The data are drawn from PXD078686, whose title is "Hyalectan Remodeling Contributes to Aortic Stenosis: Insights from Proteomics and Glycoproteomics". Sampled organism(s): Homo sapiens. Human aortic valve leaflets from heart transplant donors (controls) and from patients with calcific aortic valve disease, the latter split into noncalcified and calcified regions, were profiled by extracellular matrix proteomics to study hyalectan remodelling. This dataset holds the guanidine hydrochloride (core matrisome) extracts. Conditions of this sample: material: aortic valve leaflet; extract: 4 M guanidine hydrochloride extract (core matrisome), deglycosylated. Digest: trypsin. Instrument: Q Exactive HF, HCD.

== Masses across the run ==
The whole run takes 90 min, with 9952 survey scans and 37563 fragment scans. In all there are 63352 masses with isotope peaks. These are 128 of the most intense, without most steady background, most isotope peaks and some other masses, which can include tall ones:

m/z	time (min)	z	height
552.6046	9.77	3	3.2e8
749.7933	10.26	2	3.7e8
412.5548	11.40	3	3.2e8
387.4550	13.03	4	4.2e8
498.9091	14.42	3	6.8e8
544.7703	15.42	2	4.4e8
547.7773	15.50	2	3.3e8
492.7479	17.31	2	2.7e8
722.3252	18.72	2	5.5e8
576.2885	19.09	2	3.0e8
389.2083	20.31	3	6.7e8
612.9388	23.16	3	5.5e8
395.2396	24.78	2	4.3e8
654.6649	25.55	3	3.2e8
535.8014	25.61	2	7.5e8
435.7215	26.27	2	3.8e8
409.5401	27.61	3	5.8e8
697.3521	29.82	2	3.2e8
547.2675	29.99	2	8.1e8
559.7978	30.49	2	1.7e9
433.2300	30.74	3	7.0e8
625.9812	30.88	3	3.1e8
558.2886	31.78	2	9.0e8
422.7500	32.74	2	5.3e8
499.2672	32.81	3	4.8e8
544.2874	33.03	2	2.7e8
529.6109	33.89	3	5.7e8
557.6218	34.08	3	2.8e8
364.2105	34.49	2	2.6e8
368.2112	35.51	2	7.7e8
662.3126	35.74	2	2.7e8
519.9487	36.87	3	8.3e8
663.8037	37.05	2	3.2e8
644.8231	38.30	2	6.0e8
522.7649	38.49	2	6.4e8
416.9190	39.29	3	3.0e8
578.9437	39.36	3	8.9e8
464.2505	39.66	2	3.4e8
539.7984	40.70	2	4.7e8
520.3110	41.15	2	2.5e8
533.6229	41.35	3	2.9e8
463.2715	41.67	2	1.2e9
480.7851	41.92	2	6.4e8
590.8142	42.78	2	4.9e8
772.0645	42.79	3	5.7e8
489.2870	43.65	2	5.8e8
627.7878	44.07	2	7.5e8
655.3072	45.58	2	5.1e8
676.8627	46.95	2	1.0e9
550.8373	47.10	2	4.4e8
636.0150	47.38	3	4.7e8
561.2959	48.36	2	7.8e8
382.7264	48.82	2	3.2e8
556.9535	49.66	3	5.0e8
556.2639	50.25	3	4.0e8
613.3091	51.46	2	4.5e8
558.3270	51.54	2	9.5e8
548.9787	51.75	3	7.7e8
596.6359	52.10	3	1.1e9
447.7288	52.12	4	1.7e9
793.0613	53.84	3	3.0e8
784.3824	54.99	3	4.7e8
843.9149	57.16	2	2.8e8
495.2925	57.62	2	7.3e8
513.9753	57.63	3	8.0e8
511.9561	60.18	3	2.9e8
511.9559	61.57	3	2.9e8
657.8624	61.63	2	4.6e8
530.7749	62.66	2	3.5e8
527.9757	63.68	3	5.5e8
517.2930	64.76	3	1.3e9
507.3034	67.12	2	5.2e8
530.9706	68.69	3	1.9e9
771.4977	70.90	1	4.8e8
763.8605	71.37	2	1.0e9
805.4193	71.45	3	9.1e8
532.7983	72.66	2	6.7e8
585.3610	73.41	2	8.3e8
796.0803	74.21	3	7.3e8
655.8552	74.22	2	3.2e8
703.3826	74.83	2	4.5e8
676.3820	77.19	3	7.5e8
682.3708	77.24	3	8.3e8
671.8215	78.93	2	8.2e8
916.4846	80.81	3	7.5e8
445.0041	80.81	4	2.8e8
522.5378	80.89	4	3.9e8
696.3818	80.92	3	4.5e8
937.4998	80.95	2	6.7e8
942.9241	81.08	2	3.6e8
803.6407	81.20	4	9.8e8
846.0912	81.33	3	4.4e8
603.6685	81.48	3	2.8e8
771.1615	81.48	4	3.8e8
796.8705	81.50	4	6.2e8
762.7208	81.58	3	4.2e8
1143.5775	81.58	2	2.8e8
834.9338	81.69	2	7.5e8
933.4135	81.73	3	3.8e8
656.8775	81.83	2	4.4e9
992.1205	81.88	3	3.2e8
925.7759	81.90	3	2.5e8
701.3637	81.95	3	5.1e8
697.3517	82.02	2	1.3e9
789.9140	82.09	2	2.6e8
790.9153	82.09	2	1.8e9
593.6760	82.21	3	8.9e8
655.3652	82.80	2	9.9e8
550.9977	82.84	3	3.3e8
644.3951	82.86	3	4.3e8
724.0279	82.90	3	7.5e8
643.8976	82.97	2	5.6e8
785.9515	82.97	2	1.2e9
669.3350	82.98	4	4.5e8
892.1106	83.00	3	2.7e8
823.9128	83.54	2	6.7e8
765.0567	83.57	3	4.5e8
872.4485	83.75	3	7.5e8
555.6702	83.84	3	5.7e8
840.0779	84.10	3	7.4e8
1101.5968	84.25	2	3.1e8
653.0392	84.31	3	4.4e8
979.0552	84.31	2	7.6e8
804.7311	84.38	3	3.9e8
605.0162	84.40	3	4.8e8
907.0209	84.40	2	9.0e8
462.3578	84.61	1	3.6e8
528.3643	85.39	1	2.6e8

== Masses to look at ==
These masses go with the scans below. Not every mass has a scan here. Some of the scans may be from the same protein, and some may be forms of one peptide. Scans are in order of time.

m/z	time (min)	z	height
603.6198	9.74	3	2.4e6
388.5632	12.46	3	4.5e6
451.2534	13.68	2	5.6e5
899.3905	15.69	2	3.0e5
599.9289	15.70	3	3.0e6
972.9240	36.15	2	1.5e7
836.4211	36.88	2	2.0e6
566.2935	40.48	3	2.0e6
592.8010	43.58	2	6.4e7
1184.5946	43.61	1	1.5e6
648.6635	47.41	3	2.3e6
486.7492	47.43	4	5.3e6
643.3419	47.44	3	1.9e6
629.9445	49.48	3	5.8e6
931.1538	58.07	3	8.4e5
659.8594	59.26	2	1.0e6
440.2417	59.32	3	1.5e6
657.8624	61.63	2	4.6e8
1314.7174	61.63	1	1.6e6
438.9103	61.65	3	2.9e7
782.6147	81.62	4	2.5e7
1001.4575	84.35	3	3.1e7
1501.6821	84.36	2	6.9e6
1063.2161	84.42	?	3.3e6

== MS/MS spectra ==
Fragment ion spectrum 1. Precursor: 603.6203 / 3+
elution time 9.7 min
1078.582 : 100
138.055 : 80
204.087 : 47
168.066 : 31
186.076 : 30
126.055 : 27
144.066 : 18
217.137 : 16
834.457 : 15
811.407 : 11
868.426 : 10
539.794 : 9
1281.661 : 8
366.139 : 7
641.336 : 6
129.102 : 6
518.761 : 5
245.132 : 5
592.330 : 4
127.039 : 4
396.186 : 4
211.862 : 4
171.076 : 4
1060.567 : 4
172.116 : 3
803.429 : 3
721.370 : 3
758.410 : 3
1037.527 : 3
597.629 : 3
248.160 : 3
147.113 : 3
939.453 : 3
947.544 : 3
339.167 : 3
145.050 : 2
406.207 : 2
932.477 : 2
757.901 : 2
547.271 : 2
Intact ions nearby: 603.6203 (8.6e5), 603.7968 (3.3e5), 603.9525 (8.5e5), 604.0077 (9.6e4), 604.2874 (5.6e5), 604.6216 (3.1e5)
Leading candidate: MILESKTEK with O-linked sugar of composition HexNAc2Hex2 (+730.264 Da); the site is not settled
Conf.: 90%
Lower-ranked matches: none found
From: Versican core protein (VCAN, P13611)
Marked peaks:
y1-H2O	129.102
HexNAc fragment oxonium	138.055
HexNAc fragment oxonium	144.066
y1	147.113
HexNAc-2H2O oxonium	168.066
HexNAc-H2O oxonium	186.076
HexNAc oxonium	204.087
a2	217.137
b2	245.132
HexHexNAc oxonium	366.139
Y0^2	539.794
y5	592.330
Y1^2	641.336
y6	721.370
b7	803.429
y7	834.457
b8	932.477
y8	947.544
Y0	1078.582
Y1	1281.661

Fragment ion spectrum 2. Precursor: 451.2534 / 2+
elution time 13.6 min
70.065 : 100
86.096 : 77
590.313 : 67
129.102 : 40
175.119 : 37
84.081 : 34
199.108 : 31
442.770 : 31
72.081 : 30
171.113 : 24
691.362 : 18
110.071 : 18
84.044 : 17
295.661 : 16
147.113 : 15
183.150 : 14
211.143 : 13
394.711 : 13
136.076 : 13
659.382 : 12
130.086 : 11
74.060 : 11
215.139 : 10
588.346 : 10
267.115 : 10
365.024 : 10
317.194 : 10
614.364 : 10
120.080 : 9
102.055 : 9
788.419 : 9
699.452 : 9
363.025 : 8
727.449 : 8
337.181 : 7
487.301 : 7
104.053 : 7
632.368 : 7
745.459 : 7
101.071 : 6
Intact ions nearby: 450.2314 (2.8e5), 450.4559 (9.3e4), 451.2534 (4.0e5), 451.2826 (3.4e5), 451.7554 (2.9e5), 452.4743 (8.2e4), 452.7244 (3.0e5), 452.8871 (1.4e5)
Leading candidate: LPTPTGSTK
Conf.: 98%
Lower-ranked matches: none found
From: Versican core protein (VCAN, P13611)
Marked peaks:
Imm-P	70.065
Imm-T	74.060
Imm-K-NH3	84.081
Imm-L/I	86.096
y1-H2O	129.102
y1-NH3	130.086
y1	147.113
internal-PT-CO	171.113
a2	183.150
internal-PT	199.108
b2	211.143
y6^2	295.661
y7-H2O^2	337.181
y8^2	394.711
y6	590.313
y7	691.362
y8	788.419

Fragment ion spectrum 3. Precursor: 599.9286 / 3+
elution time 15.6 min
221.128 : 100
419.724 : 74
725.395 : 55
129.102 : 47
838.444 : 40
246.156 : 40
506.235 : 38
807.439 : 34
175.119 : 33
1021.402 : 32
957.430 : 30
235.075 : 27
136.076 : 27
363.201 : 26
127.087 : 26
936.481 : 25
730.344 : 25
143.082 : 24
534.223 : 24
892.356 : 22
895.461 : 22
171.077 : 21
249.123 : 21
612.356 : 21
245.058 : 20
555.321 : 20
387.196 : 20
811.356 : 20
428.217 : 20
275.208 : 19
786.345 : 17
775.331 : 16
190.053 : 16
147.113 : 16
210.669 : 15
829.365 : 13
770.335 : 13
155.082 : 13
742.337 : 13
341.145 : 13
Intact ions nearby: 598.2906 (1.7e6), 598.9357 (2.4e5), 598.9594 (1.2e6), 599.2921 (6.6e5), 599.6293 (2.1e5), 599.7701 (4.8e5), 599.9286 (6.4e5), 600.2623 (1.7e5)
Leading candidate: TFEEAAKEC[+57.0215]ENQDAR
Conf.: 85%
Lower-ranked matches: none found
From: Versican core protein (VCAN, P13611)
Marked peaks:
y1	175.119
a2	221.128
y2	246.156
b2	249.123
y13^2	775.331
y7	892.356
y8	1021.402

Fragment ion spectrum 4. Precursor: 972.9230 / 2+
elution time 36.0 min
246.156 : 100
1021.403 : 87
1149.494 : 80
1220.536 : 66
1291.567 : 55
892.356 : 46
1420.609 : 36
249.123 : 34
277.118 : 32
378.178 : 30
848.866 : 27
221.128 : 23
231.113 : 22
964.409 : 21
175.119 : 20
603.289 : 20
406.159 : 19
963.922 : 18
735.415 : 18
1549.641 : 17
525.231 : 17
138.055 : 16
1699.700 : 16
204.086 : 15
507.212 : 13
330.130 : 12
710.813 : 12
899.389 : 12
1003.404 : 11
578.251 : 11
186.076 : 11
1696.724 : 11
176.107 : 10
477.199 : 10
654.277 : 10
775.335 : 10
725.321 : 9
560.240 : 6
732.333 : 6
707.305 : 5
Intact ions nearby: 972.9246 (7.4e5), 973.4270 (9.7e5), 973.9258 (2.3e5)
Compared with scan 3, this peptide measures about 147.07 Da heavier. Recurring here: that scan's y1, y2, y7, y8 and y13^2.
Leading candidate: FTFEEAAKEC[+57.0215]ENQDAR
Conf.: 99%
Lower-ranked matches: none found
From: Versican core protein (VCAN, P13611)
Marked peaks:
y1	175.119
a2	221.128
b2-H2O	231.113
y2	246.156
b2	249.123
internal-FE	277.118
internal-EEA	330.130
b3-H2O	378.178
internal-FEE	406.159
internal-FEEA	477.199
internal-TFEE	507.212
b4	525.231
y5	603.289
b5	654.277
b6-H2O	707.305
y12^2	710.813
b6	725.321
y6	732.333
y13^2	775.335
y14^2	848.866
y7	892.356
y15^2	899.389
parent-H2O^2	963.922
parent-NH3^2	964.409
y8-H2O	1003.404
y8	1021.403
y9	1149.494
y10	1220.536
y11	1291.567
y12	1420.609
y13	1549.641
y14	1696.724
b14	1699.700

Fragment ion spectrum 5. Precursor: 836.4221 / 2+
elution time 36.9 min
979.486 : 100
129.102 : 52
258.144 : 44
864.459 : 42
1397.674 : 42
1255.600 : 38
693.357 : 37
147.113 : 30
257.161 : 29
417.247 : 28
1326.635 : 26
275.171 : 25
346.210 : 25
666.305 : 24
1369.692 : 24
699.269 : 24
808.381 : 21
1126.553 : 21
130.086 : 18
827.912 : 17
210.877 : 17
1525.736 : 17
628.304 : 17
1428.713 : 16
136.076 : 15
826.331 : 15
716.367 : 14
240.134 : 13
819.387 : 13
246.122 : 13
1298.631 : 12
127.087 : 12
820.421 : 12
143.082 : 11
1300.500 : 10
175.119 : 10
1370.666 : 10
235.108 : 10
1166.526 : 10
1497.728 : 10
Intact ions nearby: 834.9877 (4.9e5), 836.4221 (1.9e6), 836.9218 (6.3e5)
Leading candidate: AATSRYTLN[+0.9840]FEAAQK
Conf.: 99%
Lower-ranked matches: none found
From: Versican core protein (VCAN, P13611)
Marked peaks:
y1-H2O	129.102
y1-NH3	130.086
Imm-Y	136.076
b2	143.082
y1	147.113
y2-H2O	257.161
y2-NH3	258.144
y2	275.171
y3	346.210
y4	417.247
b11^2	628.304
y6	693.357
y7	808.381
parent-NH3^2	827.912
b8	864.459
b9	979.486
b10	1126.553
b11	1255.600
a12	1298.631
b12	1326.635
b13	1397.674
y12	1428.713
a14	1497.728
b14	1525.736

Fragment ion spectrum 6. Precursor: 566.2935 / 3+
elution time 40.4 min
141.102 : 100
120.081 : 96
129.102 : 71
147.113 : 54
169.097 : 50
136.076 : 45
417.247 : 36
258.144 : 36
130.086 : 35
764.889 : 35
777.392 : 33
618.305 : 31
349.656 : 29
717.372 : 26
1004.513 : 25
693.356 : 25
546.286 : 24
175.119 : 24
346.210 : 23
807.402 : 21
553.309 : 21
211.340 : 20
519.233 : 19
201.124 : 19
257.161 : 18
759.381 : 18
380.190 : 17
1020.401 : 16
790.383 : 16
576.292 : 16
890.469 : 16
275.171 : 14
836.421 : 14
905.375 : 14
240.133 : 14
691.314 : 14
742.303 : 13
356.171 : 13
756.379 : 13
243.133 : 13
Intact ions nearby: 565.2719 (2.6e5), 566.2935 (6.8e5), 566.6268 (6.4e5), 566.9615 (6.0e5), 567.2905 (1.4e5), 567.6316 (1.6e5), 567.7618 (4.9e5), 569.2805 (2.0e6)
Compared with scan 5, this peptide measures about 25.03 Da heavier. Shared peaks include that scan's y1, y2, y3, y4 and y6. Shifted by that mass: scan 5's b9 to 1004.513.
Leading candidate: [+26.0157]-AATSRYTLNFEAAQK
Conf.: 80%
Lower-ranked matches: none found
From: Versican core protein (VCAN, P13611), if the peptide is right
Marked peaks:
Imm-F	120.081
y1-H2O	129.102
y1-NH3	130.086
Imm-Y	136.076
a2	141.102
y1	147.113
b2	169.097
y2-H2O	257.161
y2-NH3	258.144
y2	275.171
y3	346.210
b7-H2O^2	380.190
y4	417.247
y5	546.286
b10^2	576.292
y6	693.356
y13-NH3^2	756.379
b7-H2O	759.381
y13^2	764.889
b7	777.392
y7-NH3	790.383
y7	807.402
b8	890.469
b9	1004.513

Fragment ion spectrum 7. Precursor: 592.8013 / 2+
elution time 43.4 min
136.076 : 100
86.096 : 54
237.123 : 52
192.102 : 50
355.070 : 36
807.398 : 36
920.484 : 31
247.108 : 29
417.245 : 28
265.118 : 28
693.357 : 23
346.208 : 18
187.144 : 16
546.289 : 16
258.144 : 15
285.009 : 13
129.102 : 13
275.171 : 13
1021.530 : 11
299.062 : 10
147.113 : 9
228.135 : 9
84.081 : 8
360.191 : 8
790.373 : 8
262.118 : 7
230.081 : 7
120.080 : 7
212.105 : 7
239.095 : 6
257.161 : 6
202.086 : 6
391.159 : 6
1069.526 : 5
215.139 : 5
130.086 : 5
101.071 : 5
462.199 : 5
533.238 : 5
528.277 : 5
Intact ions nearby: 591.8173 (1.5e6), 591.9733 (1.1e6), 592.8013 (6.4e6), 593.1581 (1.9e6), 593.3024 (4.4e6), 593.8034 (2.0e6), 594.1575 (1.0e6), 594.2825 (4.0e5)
Against scan 5, the neutral mass is about 487.24 Da lighter. Shared peaks include that scan's y1, y2, y3, y4 and y6.
Leading candidate: YTLNFEAAQK
Conf.: 99%
Lower-ranked matches: none found
From: Versican core protein (VCAN, P13611)
Marked peaks:
Imm-K-NH3	84.081
Imm-L/I	86.096
Imm-Q	101.071
Imm-F	120.080
y1-H2O	129.102
y1-NH3	130.086
Imm-Y	136.076
y1	147.113
internal-TL-CO	187.144
internal-TL	215.139
internal-LN	228.135
a2	237.123
b2-H2O	247.108
y2-H2O	257.161
y2-NH3	258.144
internal-NF	262.118
b2	265.118
y2	275.171
y3	346.208
b3-H2O	360.191
internal-NFE	391.159
y4	417.245
internal-NFEA	462.199
y5-H2O	528.277
y5	546.289
y6	693.357
y7-NH3	790.373
y7	807.398
y8	920.484
y9	1021.530

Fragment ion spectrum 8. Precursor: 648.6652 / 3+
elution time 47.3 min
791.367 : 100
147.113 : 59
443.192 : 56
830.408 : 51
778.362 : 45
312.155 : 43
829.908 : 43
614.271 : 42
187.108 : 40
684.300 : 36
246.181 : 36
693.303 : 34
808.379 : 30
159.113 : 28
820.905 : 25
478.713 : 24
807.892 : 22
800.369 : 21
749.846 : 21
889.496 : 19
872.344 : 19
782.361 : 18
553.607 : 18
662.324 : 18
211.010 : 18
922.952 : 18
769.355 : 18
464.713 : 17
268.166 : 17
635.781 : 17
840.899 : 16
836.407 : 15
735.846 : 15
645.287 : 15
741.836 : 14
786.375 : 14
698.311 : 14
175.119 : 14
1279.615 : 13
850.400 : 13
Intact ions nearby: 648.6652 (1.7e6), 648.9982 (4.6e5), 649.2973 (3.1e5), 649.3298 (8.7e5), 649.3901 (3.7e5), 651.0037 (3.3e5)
Leading candidate: VSVPTHPEAVGDASLTVVK and a potassium ion in place of a proton (+37.956 Da), position not fixed by the fragments
Conf.: 90%
Lower-ranked matches: none found
From: Versican core protein (VCAN, P13611)
Marked peaks:
y1	147.113
a2	159.113
b2	187.108
y2	246.181
b3-H2O	268.166
b8^2	443.192
b9^2	478.713
y16^3	553.607
b12^2	614.271
y13^2	662.324
b14-H2O^2	684.300
b14^2	693.303
b15^2	749.846
b16-H2O^2	791.367
b16^2	800.369
y16-H2O^2	820.905
y16^2	829.908
y16^2 iso1	830.408
b17-H2O^2	840.899
y9	889.496
y18^2	922.952

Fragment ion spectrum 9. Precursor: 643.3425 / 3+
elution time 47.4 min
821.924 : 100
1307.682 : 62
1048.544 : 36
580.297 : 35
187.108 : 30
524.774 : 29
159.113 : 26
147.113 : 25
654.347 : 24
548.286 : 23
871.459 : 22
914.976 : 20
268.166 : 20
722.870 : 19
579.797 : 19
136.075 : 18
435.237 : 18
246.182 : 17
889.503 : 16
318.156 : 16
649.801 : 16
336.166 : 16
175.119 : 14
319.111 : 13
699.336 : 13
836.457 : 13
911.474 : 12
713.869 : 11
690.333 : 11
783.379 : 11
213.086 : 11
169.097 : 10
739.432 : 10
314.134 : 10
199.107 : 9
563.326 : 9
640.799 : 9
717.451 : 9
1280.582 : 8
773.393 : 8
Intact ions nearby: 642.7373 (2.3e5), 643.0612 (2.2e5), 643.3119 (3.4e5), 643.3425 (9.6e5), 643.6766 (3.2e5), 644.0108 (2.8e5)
Against scan 8, the neutral mass is about 15.97 Da lighter. Recurring here: scan 8's b2, y1, y2 and y9. Moved by the same mass, divided by the ion's charge: scan 8's y13^2 to 654.347, y16^2 to 821.924, y16^3 to 548.286, y18^2 to 914.976.
Leading candidate: VSVPTHPEAVGDASLTVVK with a sodium ion in place of a proton (+21.982 Da) (unlocalised)
Conf.: 90%
Lower-ranked matches: none found
From: Versican core protein (VCAN, P13611)
Marked peaks:
y1	147.113
a2	159.113
b2-H2O	169.097
b2	187.108
internal-PT	199.107
y2	246.182
b3-H2O	268.166
internal-PTH-H2O	318.156
internal-PTH	336.166
internal-VPTH	435.237
y16^3	548.286
y13^2	654.347
y14-H2O^2	713.869
y7	717.451
y14^2	722.870
y15^2	773.393
b16-H2O^2	783.379
y16^2	821.924
y17^2	871.459
y9	889.503
y18^2	914.976
y13	1307.682

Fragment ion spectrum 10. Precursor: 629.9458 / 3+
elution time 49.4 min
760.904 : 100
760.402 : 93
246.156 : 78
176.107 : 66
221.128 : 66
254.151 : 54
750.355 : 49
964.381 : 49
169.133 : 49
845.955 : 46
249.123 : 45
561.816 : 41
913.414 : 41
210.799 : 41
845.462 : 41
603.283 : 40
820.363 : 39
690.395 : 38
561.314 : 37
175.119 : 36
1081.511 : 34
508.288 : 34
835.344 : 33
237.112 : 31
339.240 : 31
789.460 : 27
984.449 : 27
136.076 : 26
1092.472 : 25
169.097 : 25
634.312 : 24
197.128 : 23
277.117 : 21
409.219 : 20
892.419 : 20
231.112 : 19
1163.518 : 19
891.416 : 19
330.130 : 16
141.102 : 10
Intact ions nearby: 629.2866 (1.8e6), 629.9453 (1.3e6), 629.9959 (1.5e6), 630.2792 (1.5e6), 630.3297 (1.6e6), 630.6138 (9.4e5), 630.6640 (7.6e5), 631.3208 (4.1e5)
Against scan 4, this peptide measures about 57.02 Da lighter. Shared peaks include that scan's b2, y1, y2 and y5. Moved by the same mass, divided by the ion's charge: that scan's y7 to 835.344, y8 to 964.381, y9 to 1092.472, y10 to 1163.518, y14^2 to 820.363.
Leading candidate: FTFEEAAKECENQDAR
Conf.: 99%
Lower-ranked matches: none found
From: Versican core protein (VCAN, P13611)
Marked peaks:
y1	175.119
a2	221.128
b2-H2O	231.112
y2	246.156
b2	249.123
internal-EEA	330.130
y5	603.283
y14^2	820.363
y7	835.344
y8	964.381
y9	1092.472
y10	1163.518

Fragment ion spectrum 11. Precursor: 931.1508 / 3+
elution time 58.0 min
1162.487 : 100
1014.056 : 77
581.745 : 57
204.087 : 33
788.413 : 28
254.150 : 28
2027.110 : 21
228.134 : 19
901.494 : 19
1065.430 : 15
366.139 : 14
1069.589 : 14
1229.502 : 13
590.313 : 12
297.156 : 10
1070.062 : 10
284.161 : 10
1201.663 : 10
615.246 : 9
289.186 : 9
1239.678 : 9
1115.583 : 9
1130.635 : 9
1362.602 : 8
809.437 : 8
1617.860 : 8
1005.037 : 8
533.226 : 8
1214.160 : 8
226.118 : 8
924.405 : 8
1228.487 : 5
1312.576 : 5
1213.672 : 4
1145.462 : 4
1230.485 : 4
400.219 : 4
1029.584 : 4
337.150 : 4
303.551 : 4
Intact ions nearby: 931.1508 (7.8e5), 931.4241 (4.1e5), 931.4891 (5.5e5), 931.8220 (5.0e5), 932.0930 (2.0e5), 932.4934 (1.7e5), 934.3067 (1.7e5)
Leading candidate: no peptide assigned

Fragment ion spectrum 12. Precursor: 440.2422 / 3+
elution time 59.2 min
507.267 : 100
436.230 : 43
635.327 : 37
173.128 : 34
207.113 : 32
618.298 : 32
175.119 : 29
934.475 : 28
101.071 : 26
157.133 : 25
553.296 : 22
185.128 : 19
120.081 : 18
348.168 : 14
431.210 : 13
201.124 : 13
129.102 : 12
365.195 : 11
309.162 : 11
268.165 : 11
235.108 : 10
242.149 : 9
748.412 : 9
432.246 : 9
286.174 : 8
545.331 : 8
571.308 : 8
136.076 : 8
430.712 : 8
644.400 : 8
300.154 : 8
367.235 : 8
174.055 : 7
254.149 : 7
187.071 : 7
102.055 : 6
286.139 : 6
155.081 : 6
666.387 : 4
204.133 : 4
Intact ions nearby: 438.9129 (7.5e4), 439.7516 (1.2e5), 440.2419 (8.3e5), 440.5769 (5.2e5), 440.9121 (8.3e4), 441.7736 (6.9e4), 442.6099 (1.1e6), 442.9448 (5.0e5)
Leading candidate: LATVGELQAAW[+3.9949]R
Conf.: 90%
Lower-ranked matches: none found
From: Versican core protein (VCAN, P13611)
Marked peaks:
Imm-Q	101.071
Imm-E	102.055
a2	157.133
internal-TV-CO	173.128
y1	175.119
b2	185.128
internal-GE	187.071
internal-TV	201.124
internal-LQ	242.149
b3-H2O	268.165
internal-VGE	286.139
b3	286.174
internal-GEL	300.154
y2-NH3	348.168
y2	365.195
b4-H2O	367.235
y7-NH3^2	430.712
y3	436.230
y4	507.267
b6-H2O	553.296
b6	571.308
y5-NH3	618.298
y5	635.327
b7-H2O	666.387
y6	748.412
y8	934.475

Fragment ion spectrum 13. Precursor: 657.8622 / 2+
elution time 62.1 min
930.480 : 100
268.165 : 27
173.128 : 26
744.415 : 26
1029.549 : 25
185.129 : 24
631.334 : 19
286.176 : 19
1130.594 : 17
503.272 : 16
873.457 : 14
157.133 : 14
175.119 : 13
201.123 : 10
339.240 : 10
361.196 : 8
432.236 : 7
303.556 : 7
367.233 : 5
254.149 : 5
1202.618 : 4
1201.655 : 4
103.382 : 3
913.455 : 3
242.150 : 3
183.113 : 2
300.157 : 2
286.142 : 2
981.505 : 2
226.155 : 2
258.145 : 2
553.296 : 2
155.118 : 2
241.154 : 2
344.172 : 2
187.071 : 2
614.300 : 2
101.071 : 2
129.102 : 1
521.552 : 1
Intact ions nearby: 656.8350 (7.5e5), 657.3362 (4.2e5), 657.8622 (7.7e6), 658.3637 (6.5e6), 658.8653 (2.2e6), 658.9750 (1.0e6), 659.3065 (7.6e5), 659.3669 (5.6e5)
Relative to scan 12, the neutral mass is about 3.99 Da lighter. The peaks in common include scan 12's b2, b3 and y1. Shifted by that mass: scan 12's y2 to 361.196, y3 to 432.236, y4 to 503.272, y5 to 631.334, y6 to 744.415.
Leading candidate: LATVGELQAAWR
Conf.: 99%
Lower-ranked matches: none found
From: Versican core protein (VCAN, P13611)
Marked peaks:
Imm-Q	101.071
a2	157.133
internal-TV-CO	173.128
y1	175.119
internal-TV-H2O	183.113
b2	185.129
internal-GE	187.071
internal-TV	201.123
internal-LQ	242.150
internal-TVG	258.145
b3-H2O	268.165
internal-VGE	286.142
b3	286.176
internal-GEL	300.157
y2-NH3	344.172
y2	361.196
b4-H2O	367.233
y3	432.236
y4	503.272
b6-H2O	553.296
y5-NH3	614.300
y5	631.334
y6	744.415
y7	873.457
y8-NH3	913.455
y8	930.480
y9	1029.549
y10	1130.594

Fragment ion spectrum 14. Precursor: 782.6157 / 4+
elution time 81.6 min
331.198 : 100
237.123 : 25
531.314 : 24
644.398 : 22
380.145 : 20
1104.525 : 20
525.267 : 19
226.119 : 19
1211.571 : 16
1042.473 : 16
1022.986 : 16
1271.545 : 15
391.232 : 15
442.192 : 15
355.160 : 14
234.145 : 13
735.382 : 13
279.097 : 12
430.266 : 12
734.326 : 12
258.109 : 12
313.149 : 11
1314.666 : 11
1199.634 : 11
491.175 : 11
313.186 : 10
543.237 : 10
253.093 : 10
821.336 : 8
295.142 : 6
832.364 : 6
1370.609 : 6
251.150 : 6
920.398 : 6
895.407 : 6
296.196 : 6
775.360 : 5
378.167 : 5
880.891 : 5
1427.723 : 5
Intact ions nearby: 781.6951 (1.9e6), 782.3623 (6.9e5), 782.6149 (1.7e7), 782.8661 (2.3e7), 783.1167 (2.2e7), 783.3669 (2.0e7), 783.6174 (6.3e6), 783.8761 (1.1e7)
Leading candidate: SPQETYDVYCYVDHLDGDVFHLTVPSK
Conf.: 99%
Lower-ranked matches: none found
From: Versican core protein (VCAN, P13611)
Marked peaks:
internal-PQ	226.119
y2	234.145
internal-HL	251.150
internal-DH	253.093
internal-QE	258.109
internal-YD	279.097
b3-H2O	295.142
b3	313.149
y3-H2O	313.186
y3	331.198
internal-PQE	355.160
internal-YDV	378.167
internal-TYD	380.145
y7^2	391.232
y4	430.266
b4	442.192
y5	531.314
b5	543.237
y6	644.398
b7	821.336
b8	920.398
y18^2	1022.986
y19^2	1104.525
y11	1199.634
y21^2	1211.571
y12	1314.666

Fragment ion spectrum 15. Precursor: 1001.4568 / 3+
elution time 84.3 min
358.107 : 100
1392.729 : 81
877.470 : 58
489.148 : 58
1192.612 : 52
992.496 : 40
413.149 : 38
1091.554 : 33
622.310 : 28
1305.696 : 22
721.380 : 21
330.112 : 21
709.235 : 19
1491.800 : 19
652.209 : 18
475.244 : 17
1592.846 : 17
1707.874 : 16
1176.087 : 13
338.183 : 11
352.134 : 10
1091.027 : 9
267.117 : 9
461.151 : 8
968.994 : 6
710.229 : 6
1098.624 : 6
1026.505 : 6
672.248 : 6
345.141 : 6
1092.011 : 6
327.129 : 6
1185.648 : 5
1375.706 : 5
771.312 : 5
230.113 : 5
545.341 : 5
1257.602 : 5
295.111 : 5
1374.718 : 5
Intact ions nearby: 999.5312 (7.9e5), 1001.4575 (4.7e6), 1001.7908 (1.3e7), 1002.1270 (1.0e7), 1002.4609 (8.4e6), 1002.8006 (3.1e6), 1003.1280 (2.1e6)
Leading candidate: C[+39.9949]DVMYGIEDTQDTVSLTVDGVVFHYR
Conf.: 70%
Lower-ranked matches: none found
From: Versican core protein (VCAN, P13611), if the peptide is right
Marked peaks:
internal-TQ	230.113
internal-MY-CO	267.117
internal-MY	295.111
internal-DTQ-H2O	327.129
a3	330.112
y2	338.183
internal-DTQ	345.141
internal-MYG	352.134
b3	358.107
a4	461.151
y3	475.244
b4	489.148
y4	622.310
b5	652.209
b6	709.235
y5	721.380
y7	877.470
y17^2	968.994
y8	992.496
y18^2	1026.505
y19^2	1091.027
y21^2	1176.087
y10	1192.612
y22^2	1257.602
y11	1305.696
y12-H2O	1374.718
y12-NH3	1375.706
y12	1392.729
y13	1491.800
y14	1592.846
y15	1707.874

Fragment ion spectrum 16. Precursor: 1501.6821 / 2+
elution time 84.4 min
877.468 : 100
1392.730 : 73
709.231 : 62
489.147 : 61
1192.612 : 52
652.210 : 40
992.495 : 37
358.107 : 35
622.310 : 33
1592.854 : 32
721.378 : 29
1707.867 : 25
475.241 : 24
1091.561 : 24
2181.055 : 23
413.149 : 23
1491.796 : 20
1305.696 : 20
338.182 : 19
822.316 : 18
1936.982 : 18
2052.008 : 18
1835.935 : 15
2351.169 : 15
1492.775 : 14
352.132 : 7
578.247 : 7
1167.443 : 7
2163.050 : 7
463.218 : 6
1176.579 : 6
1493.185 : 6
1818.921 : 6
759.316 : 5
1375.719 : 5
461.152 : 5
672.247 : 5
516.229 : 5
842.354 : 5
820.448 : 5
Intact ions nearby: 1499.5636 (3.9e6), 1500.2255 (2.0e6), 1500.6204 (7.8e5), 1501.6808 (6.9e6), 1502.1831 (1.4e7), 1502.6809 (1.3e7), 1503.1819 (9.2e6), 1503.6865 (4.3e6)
Leading candidate: C[+39.9949]DVMYGIEDTQDTVSLTVDGVVFHYR
Conf.: 70%
Lower-ranked matches: none found
From: Versican core protein (VCAN, P13611), if the peptide is right
Marked peaks:
y2	338.182
internal-MYG	352.132
b3	358.107
a4	461.152
internal-YGIE	463.218
y3	475.241
b4	489.147
y4	622.310
b5	652.210
b6	709.231
y5	721.378
y6	820.448
b7	822.316
y7	877.468
y8	992.495
y9	1091.561
b10	1167.443
y10	1192.612
y11	1305.696
y12	1392.730
y13	1491.796
y14	1592.854
y15	1707.867
y16	1835.935
y17	1936.982
y18	2052.008
y19-H2O	2163.050
y19	2181.055
y21	2351.169

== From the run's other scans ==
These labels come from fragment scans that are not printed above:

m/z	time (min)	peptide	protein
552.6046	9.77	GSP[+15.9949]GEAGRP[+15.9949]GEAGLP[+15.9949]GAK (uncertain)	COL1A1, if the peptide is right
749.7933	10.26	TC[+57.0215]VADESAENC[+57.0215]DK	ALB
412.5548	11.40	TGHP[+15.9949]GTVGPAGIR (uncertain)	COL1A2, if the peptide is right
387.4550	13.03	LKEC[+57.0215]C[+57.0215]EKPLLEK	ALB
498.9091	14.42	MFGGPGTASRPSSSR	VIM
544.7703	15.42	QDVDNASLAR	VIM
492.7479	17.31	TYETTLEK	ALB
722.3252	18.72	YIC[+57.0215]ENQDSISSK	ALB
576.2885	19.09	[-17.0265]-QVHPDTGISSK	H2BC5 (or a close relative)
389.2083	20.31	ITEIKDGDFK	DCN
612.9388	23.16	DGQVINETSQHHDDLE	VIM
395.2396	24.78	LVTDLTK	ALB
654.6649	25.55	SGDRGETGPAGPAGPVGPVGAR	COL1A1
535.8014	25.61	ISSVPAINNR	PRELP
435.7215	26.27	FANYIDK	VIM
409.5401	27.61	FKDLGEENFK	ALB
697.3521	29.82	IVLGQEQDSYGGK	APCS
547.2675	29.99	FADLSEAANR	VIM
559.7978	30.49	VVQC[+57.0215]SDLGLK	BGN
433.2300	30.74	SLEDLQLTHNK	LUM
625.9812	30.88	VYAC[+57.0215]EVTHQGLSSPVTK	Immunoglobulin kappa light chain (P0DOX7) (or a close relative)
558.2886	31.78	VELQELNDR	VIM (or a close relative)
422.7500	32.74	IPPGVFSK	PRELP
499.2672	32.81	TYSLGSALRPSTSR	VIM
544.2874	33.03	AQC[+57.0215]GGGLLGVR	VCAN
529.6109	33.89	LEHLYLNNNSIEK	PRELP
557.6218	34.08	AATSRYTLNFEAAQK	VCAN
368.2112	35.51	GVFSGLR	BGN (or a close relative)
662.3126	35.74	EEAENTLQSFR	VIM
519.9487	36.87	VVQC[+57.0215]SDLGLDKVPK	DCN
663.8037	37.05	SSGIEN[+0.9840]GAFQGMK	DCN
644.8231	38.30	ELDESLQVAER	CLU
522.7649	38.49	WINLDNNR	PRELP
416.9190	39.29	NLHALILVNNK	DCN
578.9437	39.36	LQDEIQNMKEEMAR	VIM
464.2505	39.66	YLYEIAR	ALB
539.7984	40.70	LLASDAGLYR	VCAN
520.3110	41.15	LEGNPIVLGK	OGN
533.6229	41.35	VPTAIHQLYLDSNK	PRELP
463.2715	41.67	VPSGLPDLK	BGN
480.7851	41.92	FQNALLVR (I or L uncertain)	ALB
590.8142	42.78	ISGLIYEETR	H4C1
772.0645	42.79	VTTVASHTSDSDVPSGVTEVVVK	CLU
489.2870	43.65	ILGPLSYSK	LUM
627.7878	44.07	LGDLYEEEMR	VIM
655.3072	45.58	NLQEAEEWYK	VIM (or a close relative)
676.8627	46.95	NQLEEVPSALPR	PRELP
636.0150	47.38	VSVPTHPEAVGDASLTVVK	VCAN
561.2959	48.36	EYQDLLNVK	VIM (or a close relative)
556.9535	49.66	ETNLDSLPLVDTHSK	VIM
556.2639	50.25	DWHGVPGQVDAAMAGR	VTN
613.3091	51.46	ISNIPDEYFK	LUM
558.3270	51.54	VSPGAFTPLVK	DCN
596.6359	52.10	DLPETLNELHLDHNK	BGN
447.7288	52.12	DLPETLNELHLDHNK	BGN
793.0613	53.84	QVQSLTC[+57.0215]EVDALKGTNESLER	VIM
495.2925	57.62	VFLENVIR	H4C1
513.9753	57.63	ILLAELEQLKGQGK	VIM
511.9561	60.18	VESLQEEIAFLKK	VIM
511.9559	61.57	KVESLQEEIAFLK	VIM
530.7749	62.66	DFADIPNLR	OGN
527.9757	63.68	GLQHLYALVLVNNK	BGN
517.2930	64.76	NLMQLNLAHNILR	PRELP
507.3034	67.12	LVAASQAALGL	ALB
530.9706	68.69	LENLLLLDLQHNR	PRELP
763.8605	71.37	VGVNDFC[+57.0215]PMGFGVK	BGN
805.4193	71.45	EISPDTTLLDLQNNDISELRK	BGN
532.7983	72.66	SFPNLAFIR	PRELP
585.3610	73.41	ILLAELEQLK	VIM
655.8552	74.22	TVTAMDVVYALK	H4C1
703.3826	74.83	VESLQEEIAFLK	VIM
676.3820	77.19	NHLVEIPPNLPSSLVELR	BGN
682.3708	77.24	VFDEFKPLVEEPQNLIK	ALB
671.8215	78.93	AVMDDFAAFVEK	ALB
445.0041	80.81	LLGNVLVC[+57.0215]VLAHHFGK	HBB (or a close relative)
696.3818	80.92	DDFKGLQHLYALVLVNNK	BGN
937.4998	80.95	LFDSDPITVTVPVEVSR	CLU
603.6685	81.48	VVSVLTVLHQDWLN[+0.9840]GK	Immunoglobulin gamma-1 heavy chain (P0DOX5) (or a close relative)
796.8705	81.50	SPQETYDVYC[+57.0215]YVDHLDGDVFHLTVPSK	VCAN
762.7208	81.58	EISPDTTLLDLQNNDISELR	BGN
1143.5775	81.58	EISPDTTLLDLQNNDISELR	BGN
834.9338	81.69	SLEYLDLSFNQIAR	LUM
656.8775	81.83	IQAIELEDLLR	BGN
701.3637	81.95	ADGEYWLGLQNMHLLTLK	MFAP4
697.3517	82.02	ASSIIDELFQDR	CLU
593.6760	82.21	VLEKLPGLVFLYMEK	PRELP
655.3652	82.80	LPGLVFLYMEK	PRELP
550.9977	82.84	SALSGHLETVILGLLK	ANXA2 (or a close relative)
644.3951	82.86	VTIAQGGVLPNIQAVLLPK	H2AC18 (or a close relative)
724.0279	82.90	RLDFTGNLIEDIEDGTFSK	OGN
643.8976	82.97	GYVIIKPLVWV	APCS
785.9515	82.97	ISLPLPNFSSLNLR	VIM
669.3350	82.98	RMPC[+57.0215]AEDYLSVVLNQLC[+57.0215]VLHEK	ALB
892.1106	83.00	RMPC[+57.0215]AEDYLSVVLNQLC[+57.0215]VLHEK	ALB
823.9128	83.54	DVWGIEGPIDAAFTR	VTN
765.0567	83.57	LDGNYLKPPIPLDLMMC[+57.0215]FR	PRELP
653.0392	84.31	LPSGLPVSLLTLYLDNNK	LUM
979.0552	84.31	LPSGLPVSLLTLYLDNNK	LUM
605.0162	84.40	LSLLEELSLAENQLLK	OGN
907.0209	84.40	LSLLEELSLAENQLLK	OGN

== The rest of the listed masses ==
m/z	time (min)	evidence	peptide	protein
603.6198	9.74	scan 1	MILESKTEK and O-linked sugar of composition HexNAc2Hex2 (+730.264 Da), position not fixed by the fragments	VCAN
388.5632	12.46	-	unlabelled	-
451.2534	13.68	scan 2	LPTPTGSTK	VCAN
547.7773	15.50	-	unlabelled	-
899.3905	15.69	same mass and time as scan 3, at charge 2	TFEEAAKEC[+57.0215]ENQDAR	VCAN
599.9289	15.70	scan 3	TFEEAAKEC[+57.0215]ENQDAR	VCAN
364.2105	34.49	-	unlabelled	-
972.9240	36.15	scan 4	FTFEEAAKEC[+57.0215]ENQDAR	VCAN
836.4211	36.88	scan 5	AATSRYTLN[+0.9840]FEAAQK	VCAN
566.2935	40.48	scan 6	[+26.0157]-AATSRYTLNFEAAQK (uncertain)	VCAN, if the peptide is right
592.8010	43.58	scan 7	YTLNFEAAQK	VCAN
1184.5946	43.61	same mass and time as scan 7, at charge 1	YTLNFEAAQK	VCAN
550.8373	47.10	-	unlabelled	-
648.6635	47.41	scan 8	VSVPTHPEAVGDASLTVVK and a potassium ion in place of a proton (+37.956 Da), position not fixed by the fragments	VCAN
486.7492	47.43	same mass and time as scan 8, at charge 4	VSVPTHPEAVGDASLTVVK plus a potassium ion in place of a proton (+37.956 Da), site not determined	VCAN
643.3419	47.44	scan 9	VSVPTHPEAVGDASLTVVK and a sodium ion in place of a proton (+21.982 Da), position not fixed by the fragments	VCAN
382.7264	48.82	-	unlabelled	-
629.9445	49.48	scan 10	FTFEEAAKECENQDAR	VCAN
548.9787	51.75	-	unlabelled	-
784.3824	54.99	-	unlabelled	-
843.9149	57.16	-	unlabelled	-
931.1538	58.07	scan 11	unlabelled	-
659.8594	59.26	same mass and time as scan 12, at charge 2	LATVGELQAAW[+3.9949]R	VCAN
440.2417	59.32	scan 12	LATVGELQAAW[+3.9949]R	VCAN
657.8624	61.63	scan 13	LATVGELQAAWR	VCAN
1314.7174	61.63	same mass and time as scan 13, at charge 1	LATVGELQAAWR	VCAN
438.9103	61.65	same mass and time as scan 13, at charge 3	LATVGELQAAWR	VCAN
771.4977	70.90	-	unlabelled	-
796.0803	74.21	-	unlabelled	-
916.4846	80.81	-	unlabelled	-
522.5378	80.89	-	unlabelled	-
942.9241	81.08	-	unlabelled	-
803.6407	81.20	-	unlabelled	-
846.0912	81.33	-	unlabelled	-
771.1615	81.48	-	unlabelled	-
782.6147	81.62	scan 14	SPQETYDVYCYVDHLDGDVFHLTVPSK	VCAN
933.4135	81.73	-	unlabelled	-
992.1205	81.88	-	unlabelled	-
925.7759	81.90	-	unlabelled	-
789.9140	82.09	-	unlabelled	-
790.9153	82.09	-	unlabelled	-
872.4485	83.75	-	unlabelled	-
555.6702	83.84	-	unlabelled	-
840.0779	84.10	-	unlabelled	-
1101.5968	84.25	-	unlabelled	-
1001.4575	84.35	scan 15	C[+39.9949]DVMYGIEDTQDTVSLTVDGVVFHYR (uncertain)	VCAN, if the peptide is right
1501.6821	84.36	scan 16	C[+39.9949]DVMYGIEDTQDTVSLTVDGVVFHYR (uncertain)	VCAN, if the peptide is right
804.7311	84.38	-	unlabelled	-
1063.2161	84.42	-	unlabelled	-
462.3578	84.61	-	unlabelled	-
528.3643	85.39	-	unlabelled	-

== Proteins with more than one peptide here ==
- Scans 1, 2, 3, 4, 5, 7, 8, 9, 10, 12, 13 and 14: 9 peptides of Versican core protein (VCAN, P13611). These scans cover residues 101-119, 156-170, 234-288, 423-431 and 525-533 of its 3396 residues. Scans 6, 15 and 16 may belong here too.